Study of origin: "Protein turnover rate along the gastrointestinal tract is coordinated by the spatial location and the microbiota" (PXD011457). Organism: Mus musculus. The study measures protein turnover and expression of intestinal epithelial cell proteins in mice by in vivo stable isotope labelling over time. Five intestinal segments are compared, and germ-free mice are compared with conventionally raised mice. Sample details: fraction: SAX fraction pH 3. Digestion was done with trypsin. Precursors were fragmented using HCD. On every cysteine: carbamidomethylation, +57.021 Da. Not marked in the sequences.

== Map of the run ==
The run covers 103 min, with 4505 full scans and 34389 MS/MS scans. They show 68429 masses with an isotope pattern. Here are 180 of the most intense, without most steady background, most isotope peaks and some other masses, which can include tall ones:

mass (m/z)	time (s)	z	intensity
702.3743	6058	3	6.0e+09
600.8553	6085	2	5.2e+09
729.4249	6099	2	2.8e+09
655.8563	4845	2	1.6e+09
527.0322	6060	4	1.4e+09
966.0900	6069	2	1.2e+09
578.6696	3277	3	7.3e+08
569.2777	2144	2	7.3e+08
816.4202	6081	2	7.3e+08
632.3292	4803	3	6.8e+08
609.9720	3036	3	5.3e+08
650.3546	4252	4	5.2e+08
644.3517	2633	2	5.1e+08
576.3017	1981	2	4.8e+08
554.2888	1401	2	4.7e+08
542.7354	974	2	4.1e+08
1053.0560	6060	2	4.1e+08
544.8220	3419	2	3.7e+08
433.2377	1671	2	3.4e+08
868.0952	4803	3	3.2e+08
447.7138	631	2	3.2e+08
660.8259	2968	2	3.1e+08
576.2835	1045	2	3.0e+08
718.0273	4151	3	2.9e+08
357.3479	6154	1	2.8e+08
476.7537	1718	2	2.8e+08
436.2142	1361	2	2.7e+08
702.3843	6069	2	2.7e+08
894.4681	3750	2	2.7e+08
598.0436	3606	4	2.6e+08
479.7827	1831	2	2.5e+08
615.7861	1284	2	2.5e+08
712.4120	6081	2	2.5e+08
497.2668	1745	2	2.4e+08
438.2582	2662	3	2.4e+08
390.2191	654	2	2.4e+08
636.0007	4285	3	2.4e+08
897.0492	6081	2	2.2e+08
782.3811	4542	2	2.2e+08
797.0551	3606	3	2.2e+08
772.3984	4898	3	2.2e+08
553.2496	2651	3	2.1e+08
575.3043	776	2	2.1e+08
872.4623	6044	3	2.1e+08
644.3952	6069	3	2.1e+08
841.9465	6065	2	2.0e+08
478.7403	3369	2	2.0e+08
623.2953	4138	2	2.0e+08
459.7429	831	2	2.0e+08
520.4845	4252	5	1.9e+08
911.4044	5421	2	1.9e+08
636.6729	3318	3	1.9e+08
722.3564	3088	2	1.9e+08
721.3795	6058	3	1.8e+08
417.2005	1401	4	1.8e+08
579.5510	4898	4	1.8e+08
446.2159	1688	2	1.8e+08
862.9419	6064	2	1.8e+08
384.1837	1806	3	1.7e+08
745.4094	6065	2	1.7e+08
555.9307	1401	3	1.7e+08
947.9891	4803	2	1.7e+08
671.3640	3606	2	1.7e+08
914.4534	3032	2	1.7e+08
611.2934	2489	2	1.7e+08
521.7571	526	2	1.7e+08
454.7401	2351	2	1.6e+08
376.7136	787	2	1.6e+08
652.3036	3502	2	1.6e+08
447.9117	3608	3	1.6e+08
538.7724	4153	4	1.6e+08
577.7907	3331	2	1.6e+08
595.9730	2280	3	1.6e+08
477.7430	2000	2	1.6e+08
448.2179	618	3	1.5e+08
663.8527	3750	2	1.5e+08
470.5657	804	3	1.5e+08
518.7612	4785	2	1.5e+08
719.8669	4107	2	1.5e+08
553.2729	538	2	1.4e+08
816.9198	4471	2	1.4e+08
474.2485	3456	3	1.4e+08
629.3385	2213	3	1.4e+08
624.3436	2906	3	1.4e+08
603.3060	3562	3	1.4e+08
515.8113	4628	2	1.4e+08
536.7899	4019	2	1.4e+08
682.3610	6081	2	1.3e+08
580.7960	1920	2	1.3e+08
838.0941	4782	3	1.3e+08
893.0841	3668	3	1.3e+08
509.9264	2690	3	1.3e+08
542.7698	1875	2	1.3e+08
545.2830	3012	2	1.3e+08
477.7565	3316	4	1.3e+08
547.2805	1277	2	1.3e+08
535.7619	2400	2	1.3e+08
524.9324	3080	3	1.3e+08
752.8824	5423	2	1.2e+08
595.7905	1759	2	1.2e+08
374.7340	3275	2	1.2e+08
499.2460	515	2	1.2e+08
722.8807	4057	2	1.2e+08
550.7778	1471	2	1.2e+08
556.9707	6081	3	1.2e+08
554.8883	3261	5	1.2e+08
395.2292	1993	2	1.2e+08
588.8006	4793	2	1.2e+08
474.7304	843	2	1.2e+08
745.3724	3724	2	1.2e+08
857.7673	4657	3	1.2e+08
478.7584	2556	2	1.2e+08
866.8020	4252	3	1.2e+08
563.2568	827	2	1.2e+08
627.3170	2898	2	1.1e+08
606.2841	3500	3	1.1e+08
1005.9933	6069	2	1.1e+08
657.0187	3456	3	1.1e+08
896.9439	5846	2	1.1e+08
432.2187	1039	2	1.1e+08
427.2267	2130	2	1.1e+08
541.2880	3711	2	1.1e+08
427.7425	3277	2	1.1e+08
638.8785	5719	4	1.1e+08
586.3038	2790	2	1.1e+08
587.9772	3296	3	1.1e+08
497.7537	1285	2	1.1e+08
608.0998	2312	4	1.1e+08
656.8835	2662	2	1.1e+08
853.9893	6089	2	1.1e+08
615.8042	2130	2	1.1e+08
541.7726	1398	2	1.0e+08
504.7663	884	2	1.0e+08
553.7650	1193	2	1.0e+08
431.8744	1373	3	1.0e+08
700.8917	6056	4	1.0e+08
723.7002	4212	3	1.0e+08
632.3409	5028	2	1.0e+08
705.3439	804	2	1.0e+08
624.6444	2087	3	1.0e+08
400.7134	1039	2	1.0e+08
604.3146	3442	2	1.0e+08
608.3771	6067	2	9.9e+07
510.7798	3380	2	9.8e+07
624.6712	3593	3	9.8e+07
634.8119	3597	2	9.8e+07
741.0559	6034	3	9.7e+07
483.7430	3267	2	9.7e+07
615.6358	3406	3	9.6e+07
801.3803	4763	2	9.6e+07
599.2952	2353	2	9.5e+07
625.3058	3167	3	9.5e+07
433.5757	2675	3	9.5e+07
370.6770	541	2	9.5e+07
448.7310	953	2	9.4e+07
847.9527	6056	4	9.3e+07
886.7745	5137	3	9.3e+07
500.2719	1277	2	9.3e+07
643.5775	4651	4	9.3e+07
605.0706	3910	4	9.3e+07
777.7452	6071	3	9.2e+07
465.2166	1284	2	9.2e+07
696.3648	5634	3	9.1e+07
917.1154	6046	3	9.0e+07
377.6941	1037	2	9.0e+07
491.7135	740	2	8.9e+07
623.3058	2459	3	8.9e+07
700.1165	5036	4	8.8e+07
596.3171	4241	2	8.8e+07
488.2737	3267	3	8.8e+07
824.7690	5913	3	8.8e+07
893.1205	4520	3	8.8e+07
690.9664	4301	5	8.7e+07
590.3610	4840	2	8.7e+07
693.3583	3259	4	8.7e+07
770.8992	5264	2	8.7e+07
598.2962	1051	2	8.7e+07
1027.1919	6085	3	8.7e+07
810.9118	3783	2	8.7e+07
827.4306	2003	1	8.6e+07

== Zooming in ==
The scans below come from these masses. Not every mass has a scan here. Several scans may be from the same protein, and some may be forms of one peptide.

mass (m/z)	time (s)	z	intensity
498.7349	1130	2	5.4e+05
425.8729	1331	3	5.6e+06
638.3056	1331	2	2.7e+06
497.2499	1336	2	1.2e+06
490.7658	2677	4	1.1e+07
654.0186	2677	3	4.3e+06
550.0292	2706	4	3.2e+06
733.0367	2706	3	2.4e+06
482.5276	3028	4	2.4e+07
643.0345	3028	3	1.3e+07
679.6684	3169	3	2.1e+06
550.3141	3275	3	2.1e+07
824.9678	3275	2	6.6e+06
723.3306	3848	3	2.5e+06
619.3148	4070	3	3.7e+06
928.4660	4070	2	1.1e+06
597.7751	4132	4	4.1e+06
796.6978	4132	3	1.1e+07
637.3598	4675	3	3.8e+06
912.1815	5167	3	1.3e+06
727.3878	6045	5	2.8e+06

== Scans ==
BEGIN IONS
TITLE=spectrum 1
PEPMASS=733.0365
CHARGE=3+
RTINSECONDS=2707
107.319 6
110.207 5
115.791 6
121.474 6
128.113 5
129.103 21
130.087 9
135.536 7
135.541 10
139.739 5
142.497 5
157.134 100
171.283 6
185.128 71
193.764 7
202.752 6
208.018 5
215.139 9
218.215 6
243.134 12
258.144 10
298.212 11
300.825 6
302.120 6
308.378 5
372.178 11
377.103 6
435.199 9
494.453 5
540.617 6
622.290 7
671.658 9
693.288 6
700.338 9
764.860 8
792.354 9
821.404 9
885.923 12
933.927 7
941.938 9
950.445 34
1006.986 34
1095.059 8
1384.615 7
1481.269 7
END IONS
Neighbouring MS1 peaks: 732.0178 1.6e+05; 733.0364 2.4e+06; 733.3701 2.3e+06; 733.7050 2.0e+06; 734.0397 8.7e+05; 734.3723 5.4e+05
Possible sequences: {"ALLEEIERHGEKVEECQK": "firm"}
Source protein: Plectin (Plec, Q9QXS1)
Matched peaks: 129.10 (y1-H2O); 130.09 (y1-NH3); 157.13 (a2); 185.13 (b2); 215.14 (internal-LE-CO); 243.13 (internal-LE); 258.14 (y2-NH3); 298.21 (b3); 372.18 (internal-LEE); 435.20 (y3); 622.29 (y10 2+); 671.66 (y16 3+); 693.29 (y5); 700.34 (y11 2+); 764.86 (y12 2+); 792.35 (y6); 821.40 (y13 2+); 885.92 (y14 2+); 941.94 (y15-NH3 2+); 950.45 (y15 2+); 1006.99 (y16 2+)

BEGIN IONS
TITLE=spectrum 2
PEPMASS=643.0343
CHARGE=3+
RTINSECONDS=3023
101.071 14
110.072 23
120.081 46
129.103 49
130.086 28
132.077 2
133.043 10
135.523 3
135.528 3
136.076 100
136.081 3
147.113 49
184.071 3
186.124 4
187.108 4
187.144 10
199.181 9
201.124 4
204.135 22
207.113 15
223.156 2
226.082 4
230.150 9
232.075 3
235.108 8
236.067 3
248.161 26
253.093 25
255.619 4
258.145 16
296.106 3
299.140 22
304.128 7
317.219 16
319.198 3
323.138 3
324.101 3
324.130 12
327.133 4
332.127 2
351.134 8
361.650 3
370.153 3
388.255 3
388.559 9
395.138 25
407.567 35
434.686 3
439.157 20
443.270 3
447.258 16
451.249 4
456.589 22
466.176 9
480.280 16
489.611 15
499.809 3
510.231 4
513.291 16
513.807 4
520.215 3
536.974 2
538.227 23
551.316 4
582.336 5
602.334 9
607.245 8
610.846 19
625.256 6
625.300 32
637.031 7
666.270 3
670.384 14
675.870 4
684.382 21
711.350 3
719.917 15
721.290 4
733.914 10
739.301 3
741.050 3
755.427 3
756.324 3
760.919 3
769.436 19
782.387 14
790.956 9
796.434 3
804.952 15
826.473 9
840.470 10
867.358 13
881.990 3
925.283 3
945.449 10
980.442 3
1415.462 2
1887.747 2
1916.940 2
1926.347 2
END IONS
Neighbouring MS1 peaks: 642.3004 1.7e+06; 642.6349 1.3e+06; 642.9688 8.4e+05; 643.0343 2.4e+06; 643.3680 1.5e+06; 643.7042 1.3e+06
Possible sequences: {"ARLRSLESLHGFVAAATK": "firm"}
Source protein: Plectin (Plec, Q9QXS1)
Matched peaks: 110.07 (Imm-H); 120.08 (Imm-F); 129.10 (y1-H2O); 130.09 (y1-NH3); 147.11 (y1); 187.11 (y4-NH3 2+); 230.15 (y2-H2O); 248.16 (y2); 319.20 (y3); 451.25 (y9 2+); 513.81 (b9 2+); 582.34 (b10 2+); 602.33 (b11-NH3 2+); 610.85 (b11 2+); 637.03 (precursor-H2O 3+); 675.87 (b12-NH3 2+); 684.38 (b12 2+); 733.91 (b13 2+); 760.92 (b14-NH3 2+); 769.44 (b14 2+); 796.43 (b15-NH3 2+); 804.95 (b15 2+); 840.47 (b16 2+); 881.99 (b17-H2O 2+)
Apparently also in the isolation window: DHADVSNQLYACYAIGK, 3+, precursor 642.30. Ions: 204.14 (y2); 253.09 (b2); 317.22 (y3); 324.13 (b3); 388.26 (y4); 439.16 (b4); 538.23 (b5); 551.32 (y5); 625.26 (b6); 711.35 (y6); 739.30 (b7); 782.39 (y7); 867.36 (b8); 945.45 (y8); 980.44 (b9)

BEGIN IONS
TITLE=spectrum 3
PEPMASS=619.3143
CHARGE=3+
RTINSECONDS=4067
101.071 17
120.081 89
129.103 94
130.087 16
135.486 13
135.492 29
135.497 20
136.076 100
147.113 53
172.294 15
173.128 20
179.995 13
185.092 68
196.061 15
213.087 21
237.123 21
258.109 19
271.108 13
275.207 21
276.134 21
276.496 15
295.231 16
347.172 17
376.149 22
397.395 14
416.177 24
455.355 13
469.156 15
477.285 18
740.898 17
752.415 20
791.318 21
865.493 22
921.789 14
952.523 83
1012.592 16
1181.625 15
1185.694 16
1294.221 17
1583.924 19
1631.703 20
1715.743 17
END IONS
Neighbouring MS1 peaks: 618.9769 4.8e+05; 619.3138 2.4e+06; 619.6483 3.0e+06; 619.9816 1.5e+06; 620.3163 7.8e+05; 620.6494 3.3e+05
Possible sequences: {"DPYTGEQISLFQAMKK": "firm"}
Source protein: Plectin (Plec, Q9QXS1)
Matched peaks: 101.07 (Imm-Q); 120.08 (Imm-F); 129.10 (y1-H2O); 130.09 (y1-NH3); 136.08 (Imm-Y); 147.11 (y1); 185.09 (a2); 213.09 (b2); 258.11 (internal-EQ); 275.21 (y2); 276.13 (internal-FQ); 347.17 (internal-FQA); 376.15 (b3); 416.18 (internal-TGEQ); 477.29 (y4); 740.90 (y13 2+); 752.42 (y6); 791.32 (b7); 865.49 (y7); 952.52 (y8)

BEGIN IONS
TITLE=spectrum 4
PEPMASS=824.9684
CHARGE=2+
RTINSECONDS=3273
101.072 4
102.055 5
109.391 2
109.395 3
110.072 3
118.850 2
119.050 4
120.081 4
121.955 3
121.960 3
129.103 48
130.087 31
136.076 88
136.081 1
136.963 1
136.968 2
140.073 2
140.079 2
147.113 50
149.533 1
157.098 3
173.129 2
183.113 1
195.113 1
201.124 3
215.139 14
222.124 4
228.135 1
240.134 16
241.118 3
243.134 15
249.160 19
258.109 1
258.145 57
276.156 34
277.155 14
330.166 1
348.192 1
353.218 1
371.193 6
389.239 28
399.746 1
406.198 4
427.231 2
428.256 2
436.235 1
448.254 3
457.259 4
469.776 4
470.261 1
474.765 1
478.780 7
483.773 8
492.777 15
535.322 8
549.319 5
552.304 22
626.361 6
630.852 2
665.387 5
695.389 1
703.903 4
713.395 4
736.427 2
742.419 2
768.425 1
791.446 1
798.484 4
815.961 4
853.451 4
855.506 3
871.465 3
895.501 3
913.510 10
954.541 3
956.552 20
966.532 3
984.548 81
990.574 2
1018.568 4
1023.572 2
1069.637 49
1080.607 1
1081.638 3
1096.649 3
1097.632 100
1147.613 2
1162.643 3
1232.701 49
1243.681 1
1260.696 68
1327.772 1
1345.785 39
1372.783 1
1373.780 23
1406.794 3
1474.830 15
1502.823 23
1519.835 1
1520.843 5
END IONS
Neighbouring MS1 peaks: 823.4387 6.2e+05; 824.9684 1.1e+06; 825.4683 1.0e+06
Possible sequences: {"LEQVRSLSAIYLEK": "firm"}
Source protein: Plectin (Plec, Q9QXS1)
Matched peaks: 101.07 (Imm-Q); 102.06 (Imm-E); 129.10 (y1-H2O); 130.09 (y1-NH3); 136.08 (Imm-Y); 147.11 (y1); 173.13 (internal-SL-CO); 183.11 (internal-SL-H2O); 201.12 (internal-SL); 215.14 (a2); 228.14 (internal-QV); 243.13 (b2); 249.16 (internal-IY-CO); 258.11 (internal-EQ); 258.15 (y2-H2O); 276.16 (y2); 277.16 (internal-IY); 348.19 (internal-AIY); 371.19 (b3); 389.24 (y3); 406.20 (internal-YLE); 448.25 (b8-H2O 2+); 457.26 (b8 2+); 470.26 (b4); 483.77 (b9-H2O 2+); 492.78 (b9 2+); 549.32 (b10 2+); 552.30 (y4); 626.36 (b5); 630.85 (b11 2+); 665.39 (y5); 695.39 (b6-H2O); 703.90 (y12 2+); 713.40 (b6); 736.43 (y6); 768.43 (y13 2+); 815.96 (precursor-H2O 2+); 895.50 (b8-H2O); 913.51 (b8); 956.55 (a9); 966.53 (b9-H2O); 984.55 (b9); 1023.57 (y9); 1069.64 (a10); 1080.61 (b10-NH3); 1097.63 (b10); 1162.64 (y10-NH3); 1232.70 (a11); 1260.70 (b11); 1345.79 (a12); 1373.78 (b12); 1406.79 (y12); 1474.83 (a13); 1502.82 (b13)

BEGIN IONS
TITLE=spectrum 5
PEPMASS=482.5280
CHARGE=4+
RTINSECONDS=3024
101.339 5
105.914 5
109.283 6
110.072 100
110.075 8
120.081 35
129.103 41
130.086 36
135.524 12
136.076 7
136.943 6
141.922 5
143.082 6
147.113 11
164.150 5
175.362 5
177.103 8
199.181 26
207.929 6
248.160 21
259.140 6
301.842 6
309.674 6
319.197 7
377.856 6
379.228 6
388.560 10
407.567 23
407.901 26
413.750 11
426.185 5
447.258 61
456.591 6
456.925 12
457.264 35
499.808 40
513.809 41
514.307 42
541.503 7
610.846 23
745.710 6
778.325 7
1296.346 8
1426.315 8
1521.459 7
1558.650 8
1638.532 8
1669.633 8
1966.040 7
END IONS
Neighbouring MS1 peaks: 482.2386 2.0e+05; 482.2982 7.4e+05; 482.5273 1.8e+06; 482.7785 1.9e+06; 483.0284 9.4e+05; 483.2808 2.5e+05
Same neutral mass as scan 2, at another charge and at about the same time. Recurring here: that scan's b9 2+, b11 2+, y1, y2 and y3.
Possible sequences: {"ARLRSLESLHGFVAAATK": "firm"}
Source protein: Plectin (Plec, Q9QXS1)
Matched peaks: 110.07 (Imm-H); 120.08 (Imm-F); 129.10 (y1-H2O); 130.09 (y1-NH3); 143.08 (internal-AA); 147.11 (y1); 248.16 (y2); 319.20 (y3); 388.56 (b10 3+); 407.57 (b11 3+); 407.90 (b11 3+ isotope); 413.75 (b7 2+); 456.59 (b12 3+); 457.26 (b8 2+); 513.81 (b9 2+); 514.31 (b9 2+ isotope); 610.85 (b11 2+)

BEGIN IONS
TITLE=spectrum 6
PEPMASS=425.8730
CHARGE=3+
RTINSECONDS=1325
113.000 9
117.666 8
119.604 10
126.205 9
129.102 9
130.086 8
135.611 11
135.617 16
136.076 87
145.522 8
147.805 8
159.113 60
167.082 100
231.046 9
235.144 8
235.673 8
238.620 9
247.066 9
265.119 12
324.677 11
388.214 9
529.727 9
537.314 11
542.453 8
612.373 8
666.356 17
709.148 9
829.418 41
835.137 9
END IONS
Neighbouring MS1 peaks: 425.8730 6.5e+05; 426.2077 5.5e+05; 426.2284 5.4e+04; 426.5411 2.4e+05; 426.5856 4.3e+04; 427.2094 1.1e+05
Possible sequences: {"EMSVYEAYRK": "good"}
Source protein: Plectin (Plec, Q9QXS1)
Matched peaks: 129.10 (y1-H2O); 130.09 (y1-NH3); 136.08 (Imm-Y); 324.68 (y5-H2O 2+); 537.31 (y4); 666.36 (y5); 829.42 (y6)

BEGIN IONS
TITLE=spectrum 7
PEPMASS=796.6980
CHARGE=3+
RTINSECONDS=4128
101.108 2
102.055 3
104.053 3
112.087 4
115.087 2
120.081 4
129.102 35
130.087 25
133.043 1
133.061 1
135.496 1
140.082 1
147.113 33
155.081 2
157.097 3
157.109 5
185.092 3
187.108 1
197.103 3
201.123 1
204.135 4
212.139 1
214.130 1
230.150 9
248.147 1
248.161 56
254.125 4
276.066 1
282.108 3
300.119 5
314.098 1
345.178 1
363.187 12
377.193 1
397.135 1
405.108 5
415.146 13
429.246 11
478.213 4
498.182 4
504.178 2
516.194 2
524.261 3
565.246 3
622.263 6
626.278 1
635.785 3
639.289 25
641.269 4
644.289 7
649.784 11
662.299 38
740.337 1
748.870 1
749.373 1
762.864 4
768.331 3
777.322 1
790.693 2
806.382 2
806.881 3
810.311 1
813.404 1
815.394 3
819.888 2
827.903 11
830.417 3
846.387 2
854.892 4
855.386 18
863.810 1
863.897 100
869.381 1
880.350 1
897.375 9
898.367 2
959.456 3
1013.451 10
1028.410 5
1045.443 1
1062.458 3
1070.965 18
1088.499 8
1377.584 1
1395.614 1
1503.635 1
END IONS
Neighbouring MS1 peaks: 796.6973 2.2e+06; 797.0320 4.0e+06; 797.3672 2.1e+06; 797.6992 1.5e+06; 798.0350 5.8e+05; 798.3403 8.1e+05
Possible sequences: {"RGYFDEEMNRILSDPSDDTK": "firm"}
Source protein: Plectin (Plec, Q9QXS1)
Matched peaks: 101.11 (Imm-K); 102.06 (Imm-E); 104.05 (Imm-M); 112.09 (Imm-R-NH3); 120.08 (Imm-F); 129.10 (y1-H2O); 130.09 (y1-NH3); 147.11 (y1); 157.10 (internal-PS-CO); 185.09 (internal-PS); 197.10 (b2-NH3); 201.12 (internal-LS); 214.13 (b2); 230.15 (y2-H2O); 248.16 (y2); 282.11 (internal-SDP-H2O); 300.12 (internal-SDP); 345.18 (y3-H2O); 363.19 (y3); 377.19 (b3); 415.15 (internal-DPSD); 478.21 (y4); 504.18 (internal-EEMN); 516.19 (internal-PSDDT); 524.26 (b4); 565.25 (y5); 622.26 (b5-NH3); 639.29 (b5); 641.27 (b10-NH3 2+); 644.29 (y6-H2O); 649.78 (b10 2+); 662.30 (y6); 740.34 (a6); 762.86 (b12 2+); 768.33 (b6); 777.32 (y7); 790.69 (precursor-H2O 3+); 806.38 (b13 2+); 806.88 (b13 2+ isotope); 854.89 (b14-H2O 2+); 855.39 (b14-NH3 2+); 863.90 (b14 2+); 869.38 (a7); 880.35 (b7-NH3); 897.38 (b7); 1013.45 (b17 2+); 1028.41 (b8); 1062.46 (b18-NH3 2+); 1070.97 (b18 2+)

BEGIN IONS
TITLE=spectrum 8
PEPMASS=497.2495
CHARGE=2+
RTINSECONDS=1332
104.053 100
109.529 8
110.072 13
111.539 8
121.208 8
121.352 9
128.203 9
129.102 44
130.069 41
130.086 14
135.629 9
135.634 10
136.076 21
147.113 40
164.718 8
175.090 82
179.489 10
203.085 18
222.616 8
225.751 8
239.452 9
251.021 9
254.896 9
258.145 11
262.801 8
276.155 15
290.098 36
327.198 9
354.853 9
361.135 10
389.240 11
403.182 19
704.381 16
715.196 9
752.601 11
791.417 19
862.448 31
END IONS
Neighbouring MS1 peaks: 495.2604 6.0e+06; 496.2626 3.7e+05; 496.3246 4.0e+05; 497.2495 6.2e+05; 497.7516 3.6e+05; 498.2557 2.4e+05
Possible sequences: {"MASSDLLEK": "firm"}
Source protein: Receptor-interacting serine/threonine-protein kinase 1 (Ripk1, Q60855)
Matched peaks: 104.05 (Imm-M); 129.10 (y1-H2O); 130.09 (y1-NH3); 147.11 (y1); 175.09 (a2); 203.09 (b2); 258.15 (y2-H2O); 276.16 (y2); 290.10 (internal-SSD); 361.14 (internal-ASSD); 389.24 (y3); 403.18 (internal-SSDL); 704.38 (y6); 791.42 (y7); 862.45 (y8)

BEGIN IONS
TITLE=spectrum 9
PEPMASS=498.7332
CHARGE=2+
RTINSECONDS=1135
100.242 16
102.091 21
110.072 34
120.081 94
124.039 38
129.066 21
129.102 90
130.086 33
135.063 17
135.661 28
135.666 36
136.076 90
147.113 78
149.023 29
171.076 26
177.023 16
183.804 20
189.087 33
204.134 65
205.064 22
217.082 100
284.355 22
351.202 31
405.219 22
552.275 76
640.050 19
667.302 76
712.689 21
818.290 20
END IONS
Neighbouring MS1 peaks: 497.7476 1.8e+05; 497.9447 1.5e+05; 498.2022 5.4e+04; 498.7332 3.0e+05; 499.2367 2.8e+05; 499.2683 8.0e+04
Possible sequences: {"TDLDSGGFGK": "firm"}
Source protein: Receptor-interacting serine/threonine-protein kinase 1 (Ripk1, Q60855)
Matched peaks: 120.08 (Imm-F); 129.10 (y1-H2O); 130.09 (y1-NH3); 147.11 (y1); 189.09 (a2); 204.13 (y2); 217.08 (b2); 351.20 (y3); 552.28 (y6); 667.30 (y7)

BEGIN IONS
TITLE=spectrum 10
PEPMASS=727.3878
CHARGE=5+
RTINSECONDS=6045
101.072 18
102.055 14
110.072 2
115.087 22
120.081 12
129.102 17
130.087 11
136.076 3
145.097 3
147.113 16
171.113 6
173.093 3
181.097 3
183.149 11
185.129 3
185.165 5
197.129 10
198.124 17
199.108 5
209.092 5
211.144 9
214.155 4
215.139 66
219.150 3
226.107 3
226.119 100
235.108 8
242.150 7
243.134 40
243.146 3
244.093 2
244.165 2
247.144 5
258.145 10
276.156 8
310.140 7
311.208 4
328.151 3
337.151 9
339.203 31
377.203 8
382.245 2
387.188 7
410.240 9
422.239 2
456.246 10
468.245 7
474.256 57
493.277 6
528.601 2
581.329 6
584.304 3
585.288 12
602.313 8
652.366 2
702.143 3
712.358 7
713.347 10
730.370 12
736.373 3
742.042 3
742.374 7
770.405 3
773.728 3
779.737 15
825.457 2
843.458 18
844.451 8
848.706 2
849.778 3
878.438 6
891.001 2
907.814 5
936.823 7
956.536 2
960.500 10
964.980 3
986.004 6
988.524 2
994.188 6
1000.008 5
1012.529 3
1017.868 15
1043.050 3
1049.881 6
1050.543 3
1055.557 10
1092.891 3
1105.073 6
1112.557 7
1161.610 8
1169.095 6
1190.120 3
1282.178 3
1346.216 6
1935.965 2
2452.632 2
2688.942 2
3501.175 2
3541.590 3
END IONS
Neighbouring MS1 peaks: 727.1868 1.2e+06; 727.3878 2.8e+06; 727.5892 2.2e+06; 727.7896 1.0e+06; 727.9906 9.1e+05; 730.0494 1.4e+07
Possible sequences: {"LEPQIATASEYAHRGLDRLQESLPILQQPTEK selected as M+1": "firm"}
Source protein: Perilipin-3 (Plin3, Q9DBG5)
Matched peaks: 101.07 (Imm-Q); 102.06 (Imm-E); 110.07 (Imm-H); 129.10 (y1-H2O); 130.09 (y1-NH3); 136.08 (Imm-Y); 145.10 (internal-AT-CO); 147.11 (y1); 171.11 (internal-GL); 173.09 (internal-AT); 181.10 (internal-PT-H2O); 183.15 (internal-LP-CO); 185.13 (internal-IA); 198.12 (internal-PQ-CO); 199.11 (internal-PT); 211.14 (internal-LP); 214.16 (internal-QI-CO); 215.14 (a2); 226.12 (internal-PQ); 235.11 (internal-YA); 242.15 (internal-QI); 243.13 (b2); 258.15 (y2-H2O); 276.16 (y2); 310.14 (internal-PTE-H2O); 328.15 (internal-PTE); 339.20 (internal-PQI); 377.20 (y3); 410.24 (internal-PQIA); 456.25 (y4-H2O); 468.25 (b4); 474.26 (y4); 581.33 (b5); 584.30 (y5-H2O); 585.29 (y5-NH3); 602.31 (y5); 652.37 (b6); 712.36 (y6-H2O); 713.35 (y6-NH3); 730.37 (y6); 843.46 (y7); 907.81 (y23 3+); 936.82 (y24 3+); 956.54 (y8); 960.50 (y25 3+); 994.19 (y26 3+); 1017.87 (y27 3+); 1055.56 (y28 3+)

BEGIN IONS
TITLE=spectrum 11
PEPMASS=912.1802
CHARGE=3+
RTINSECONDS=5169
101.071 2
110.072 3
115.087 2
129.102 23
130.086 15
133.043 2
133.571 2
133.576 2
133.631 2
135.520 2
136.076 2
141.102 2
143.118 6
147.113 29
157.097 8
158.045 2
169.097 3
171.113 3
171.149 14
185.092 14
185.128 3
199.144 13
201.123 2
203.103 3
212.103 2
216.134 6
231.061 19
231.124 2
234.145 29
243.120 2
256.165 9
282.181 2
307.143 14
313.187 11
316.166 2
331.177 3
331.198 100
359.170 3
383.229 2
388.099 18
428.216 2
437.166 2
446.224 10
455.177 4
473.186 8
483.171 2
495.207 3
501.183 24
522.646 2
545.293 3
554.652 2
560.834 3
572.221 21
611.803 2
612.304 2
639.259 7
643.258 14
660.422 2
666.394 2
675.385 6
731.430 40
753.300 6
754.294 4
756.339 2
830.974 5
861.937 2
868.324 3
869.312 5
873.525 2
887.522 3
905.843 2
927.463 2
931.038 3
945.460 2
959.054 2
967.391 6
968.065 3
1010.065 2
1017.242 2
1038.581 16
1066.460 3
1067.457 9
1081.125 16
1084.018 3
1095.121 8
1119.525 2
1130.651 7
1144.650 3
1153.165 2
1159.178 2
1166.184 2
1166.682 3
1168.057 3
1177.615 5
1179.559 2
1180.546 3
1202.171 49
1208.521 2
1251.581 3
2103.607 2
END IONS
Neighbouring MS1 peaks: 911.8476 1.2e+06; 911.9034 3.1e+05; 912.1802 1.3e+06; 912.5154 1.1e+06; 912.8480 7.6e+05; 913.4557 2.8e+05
Possible sequences: {"GLIPREQGLRLLDAQLSTGGIVDPSK selected as M+1": "firm"}
Source protein: Plectin (Plec, Q9QXS1)
Matched peaks: 101.07 (Imm-Q); 129.10 (y1-H2O); 130.09 (y1-NH3); 143.12 (a2); 147.11 (y1); 157.10 (y3-H2O 2+); 171.11 (b2); 185.09 (internal-PS); 201.12 (internal-LS); 216.13 (y2-H2O); 234.15 (y2); 313.19 (y3-H2O); 331.20 (y3); 428.22 (y4-H2O); 446.22 (y4); 545.29 (y5); 560.83 (b10 2+); 666.39 (b6); 731.43 (b13 2+); 830.97 (b15 2+); 887.52 (b16 2+); 905.84 (precursor-H2O 3+); 931.04 (b17 2+); 1010.07 (b19 2+); 1038.58 (b20 2+); 1095.12 (b21 2+); 1144.65 (b22 2+); 1202.17 (b23 2+)

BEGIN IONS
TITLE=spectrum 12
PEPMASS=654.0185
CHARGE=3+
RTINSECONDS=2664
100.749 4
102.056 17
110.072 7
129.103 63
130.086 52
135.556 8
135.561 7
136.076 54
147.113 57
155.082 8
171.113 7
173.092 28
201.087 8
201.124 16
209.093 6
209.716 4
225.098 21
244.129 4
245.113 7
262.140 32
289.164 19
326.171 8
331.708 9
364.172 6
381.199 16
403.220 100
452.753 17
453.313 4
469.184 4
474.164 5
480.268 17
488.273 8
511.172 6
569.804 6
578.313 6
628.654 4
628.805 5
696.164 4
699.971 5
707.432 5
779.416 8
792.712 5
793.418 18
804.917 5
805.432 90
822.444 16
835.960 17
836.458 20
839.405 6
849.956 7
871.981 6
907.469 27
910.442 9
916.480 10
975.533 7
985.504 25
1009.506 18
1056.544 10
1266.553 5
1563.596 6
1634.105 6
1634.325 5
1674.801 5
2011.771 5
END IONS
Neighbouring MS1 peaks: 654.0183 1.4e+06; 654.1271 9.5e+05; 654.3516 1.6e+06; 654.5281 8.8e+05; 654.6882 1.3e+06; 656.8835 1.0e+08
Possible sequences: {"SHRVPLDVAYARGYLDK": "firm"}
Source protein: Plectin (Plec, Q9QXS1)
Matched peaks: 110.07 (Imm-H); 129.10 (y1-H2O); 130.09 (y1-NH3); 136.08 (Imm-Y); 147.11 (y1); 171.11 (internal-VA); 225.10 (b2); 244.13 (y2-H2O); 245.11 (y2-NH3); 262.14 (y2); 289.16 (b5 2+); 326.17 (internal-PLD); 364.17 (b3-NH3); 381.20 (b3); 403.22 (b7 2+); 452.75 (b8 2+); 480.27 (b4); 488.27 (b9 2+); 569.80 (b10 2+); 578.31 (y10 2+); 793.42 (b14 2+); 805.43 (b7); 822.44 (y7); 849.96 (b15 2+); 907.47 (b16 2+); 975.53 (b9); 985.50 (y8); 1056.54 (y9)

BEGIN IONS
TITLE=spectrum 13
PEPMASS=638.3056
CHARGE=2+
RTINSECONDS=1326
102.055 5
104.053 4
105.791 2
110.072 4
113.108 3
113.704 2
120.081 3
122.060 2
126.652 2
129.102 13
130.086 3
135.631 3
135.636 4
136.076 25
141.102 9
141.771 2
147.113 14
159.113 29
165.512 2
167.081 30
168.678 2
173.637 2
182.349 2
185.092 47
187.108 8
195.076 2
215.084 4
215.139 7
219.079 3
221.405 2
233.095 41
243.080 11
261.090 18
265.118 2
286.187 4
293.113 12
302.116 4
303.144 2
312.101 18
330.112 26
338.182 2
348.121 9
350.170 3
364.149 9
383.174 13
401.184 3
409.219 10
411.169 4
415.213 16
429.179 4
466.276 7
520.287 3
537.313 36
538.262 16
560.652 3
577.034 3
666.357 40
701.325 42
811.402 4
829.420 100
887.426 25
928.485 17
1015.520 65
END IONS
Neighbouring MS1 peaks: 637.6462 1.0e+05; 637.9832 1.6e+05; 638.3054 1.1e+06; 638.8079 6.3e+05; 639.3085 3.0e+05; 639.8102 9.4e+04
Same neutral mass as scan 6, at another charge and at about the same time. The peaks in common include scan 6's y4, y5 and y6.
Possible sequences: {"EMSVYEAYRK": "firm"}
Source protein: Plectin (Plec, Q9QXS1)
Matched peaks: 102.06 (a1); 104.05 (Imm-M); 129.10 (y1-H2O); 130.09 (y1-NH3); 136.08 (Imm-Y); 147.11 (y1); 159.11 (internal-SV-CO); 187.11 (internal-SV); 219.08 (internal-MS); 233.10 (a2); 243.08 (b2-H2O); 261.09 (b2); 265.12 (internal-YE-CO); 286.19 (y2-NH3); 293.11 (internal-YE); 330.11 (b3-H2O); 348.12 (b3); 350.17 (internal-SVY); 364.15 (internal-YEA); 415.21 (y6 2+); 429.18 (b4-H2O); 466.28 (y3); 520.29 (y4-NH3); 537.31 (y4); 666.36 (y5); 811.40 (y6-H2O); 829.42 (y6); 928.49 (y7); 1015.52 (y8)

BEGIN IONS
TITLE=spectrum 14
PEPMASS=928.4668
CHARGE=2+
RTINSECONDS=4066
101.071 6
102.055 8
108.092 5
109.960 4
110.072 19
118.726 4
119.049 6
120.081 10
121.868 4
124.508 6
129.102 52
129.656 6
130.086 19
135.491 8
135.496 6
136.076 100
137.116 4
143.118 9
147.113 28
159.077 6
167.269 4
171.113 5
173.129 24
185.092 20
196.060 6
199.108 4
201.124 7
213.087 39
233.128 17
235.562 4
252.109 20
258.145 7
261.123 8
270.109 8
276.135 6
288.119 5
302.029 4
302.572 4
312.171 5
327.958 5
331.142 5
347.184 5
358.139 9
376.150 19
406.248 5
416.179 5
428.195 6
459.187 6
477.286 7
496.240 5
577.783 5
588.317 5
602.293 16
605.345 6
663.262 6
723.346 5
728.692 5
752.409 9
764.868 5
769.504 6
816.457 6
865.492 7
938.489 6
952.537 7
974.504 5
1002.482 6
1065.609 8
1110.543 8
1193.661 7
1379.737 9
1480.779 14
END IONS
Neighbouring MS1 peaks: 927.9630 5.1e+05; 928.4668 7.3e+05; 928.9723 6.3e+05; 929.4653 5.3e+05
Same neutral mass as scan 3, in a different charge state and at about the same time. Recurring here: that scan's b2, b3, y1, y4, y6, y7 and y8.
Possible sequences: {"DPYTGEQISLFQAMKK": "firm"}
Source protein: Plectin (Plec, Q9QXS1)
Matched peaks: 101.07 (Imm-Q); 102.06 (Imm-E); 120.08 (Imm-F); 129.10 (y1-H2O); 130.09 (y1-NH3); 136.08 (Imm-Y); 147.11 (y1); 159.08 (internal-TG); 173.13 (internal-IS-CO); 185.09 (a2); 201.12 (internal-IS); 213.09 (b2); 233.13 (internal-PY-CO); 261.12 (internal-PY); 270.11 (internal-TGE-H2O); 276.14 (internal-FQ); 288.12 (internal-TGE); 331.14 (internal-QAM); 358.14 (b3-H2O); 376.15 (b3); 406.25 (y3); 416.18 (internal-TGEQ); 459.19 (b4-H2O); 477.29 (y4); 588.32 (y5-NH3); 605.35 (y5); 663.26 (b6); 752.41 (y6); 865.49 (y7); 952.54 (y8); 1065.61 (y9); 1193.66 (y10); 1379.74 (y12); 1480.78 (y13)

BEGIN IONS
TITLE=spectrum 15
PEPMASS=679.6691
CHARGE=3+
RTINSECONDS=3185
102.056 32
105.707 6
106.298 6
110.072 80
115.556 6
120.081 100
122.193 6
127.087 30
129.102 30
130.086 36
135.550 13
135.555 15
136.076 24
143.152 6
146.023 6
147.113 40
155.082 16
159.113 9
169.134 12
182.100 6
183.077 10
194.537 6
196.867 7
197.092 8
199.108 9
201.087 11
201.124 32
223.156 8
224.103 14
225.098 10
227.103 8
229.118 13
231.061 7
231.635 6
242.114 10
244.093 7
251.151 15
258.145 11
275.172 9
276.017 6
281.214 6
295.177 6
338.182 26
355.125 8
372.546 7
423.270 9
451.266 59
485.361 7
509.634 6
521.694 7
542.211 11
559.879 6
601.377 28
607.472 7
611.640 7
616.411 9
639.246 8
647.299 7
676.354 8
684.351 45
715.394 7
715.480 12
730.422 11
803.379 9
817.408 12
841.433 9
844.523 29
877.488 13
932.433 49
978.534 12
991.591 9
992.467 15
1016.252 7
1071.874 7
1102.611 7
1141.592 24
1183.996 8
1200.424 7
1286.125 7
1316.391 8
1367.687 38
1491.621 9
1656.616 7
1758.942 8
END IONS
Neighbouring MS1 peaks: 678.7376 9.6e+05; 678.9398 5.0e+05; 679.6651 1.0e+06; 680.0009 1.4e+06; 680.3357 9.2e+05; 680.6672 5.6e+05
Possible sequences: {"GPSVEAEPEYTFEGLRQK": "firm"}
Source protein: Plectin (Plec, Q9QXS1)
Matched peaks: 102.06 (Imm-E); 120.08 (Imm-F); 127.09 (a2); 129.10 (y1-H2O); 130.09 (y1-NH3); 136.08 (Imm-Y); 147.11 (y1); 155.08 (b2); 224.10 (b3-H2O); 242.11 (b3); 258.15 (y2-NH3); 275.17 (y2); 601.38 (y5); 684.35 (y11 2+); 730.42 (y6); 877.49 (y7); 978.53 (y8); 1141.59 (y9); 1367.69 (y11)

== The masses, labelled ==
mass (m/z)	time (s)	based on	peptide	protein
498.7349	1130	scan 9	TDLDSGGFGK	Ripk1
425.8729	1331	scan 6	EMSVYEAYRK	Plec
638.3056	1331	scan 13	EMSVYEAYRK	Plec
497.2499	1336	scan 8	MASSDLLEK	Ripk1
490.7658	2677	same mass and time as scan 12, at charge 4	SHRVPLDVAYARGYLDK	Plec
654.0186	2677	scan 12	SHRVPLDVAYARGYLDK	Plec
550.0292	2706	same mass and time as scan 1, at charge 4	ALLEEIERHGEKVEECQK	Plec
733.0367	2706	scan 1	ALLEEIERHGEKVEECQK	Plec
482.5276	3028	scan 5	ARLRSLESLHGFVAAATK	Plec
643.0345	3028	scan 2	ARLRSLESLHGFVAAATK	Plec
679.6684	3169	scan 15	GPSVEAEPEYTFEGLRQK	Plec
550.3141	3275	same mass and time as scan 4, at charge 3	LEQVRSLSAIYLEK	Plec
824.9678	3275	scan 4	LEQVRSLSAIYLEK	Plec
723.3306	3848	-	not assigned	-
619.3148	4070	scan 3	DPYTGEQISLFQAMKK	Plec
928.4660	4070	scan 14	DPYTGEQISLFQAMKK	Plec
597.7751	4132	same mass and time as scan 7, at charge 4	RGYFDEEMNRILSDPSDDTK	Plec
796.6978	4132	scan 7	RGYFDEEMNRILSDPSDDTK	Plec
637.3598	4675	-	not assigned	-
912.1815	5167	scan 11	GLIPREQGLRLLDAQLSTGGIVDPSK selected as M+1	Plec
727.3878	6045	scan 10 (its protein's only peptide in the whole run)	LEPQIATASEYAHRGLDRLQESLPILQQPTEK selected as M+1	Plin3 (rests on one peptide)

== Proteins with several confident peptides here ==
- Scans 1, 2, 3, 4, 5, 6, 7, 11, 12, 13, 14 and 15: 9 peptides of Plectin (Plec, Q9QXS1). These scans cover residues 755-772, 1219-1232, 1398-1415, 2779-2796, 2923-2938, 2976-2995, 3267-3309 and 4295-4304 of its 4691 residues.
- Scans 8 and 9: 2 peptides of Receptor-interacting serine/threonine-protein kinase 1 (Ripk1, Q60855). These scans cover residues 12-30 of its 656 residues.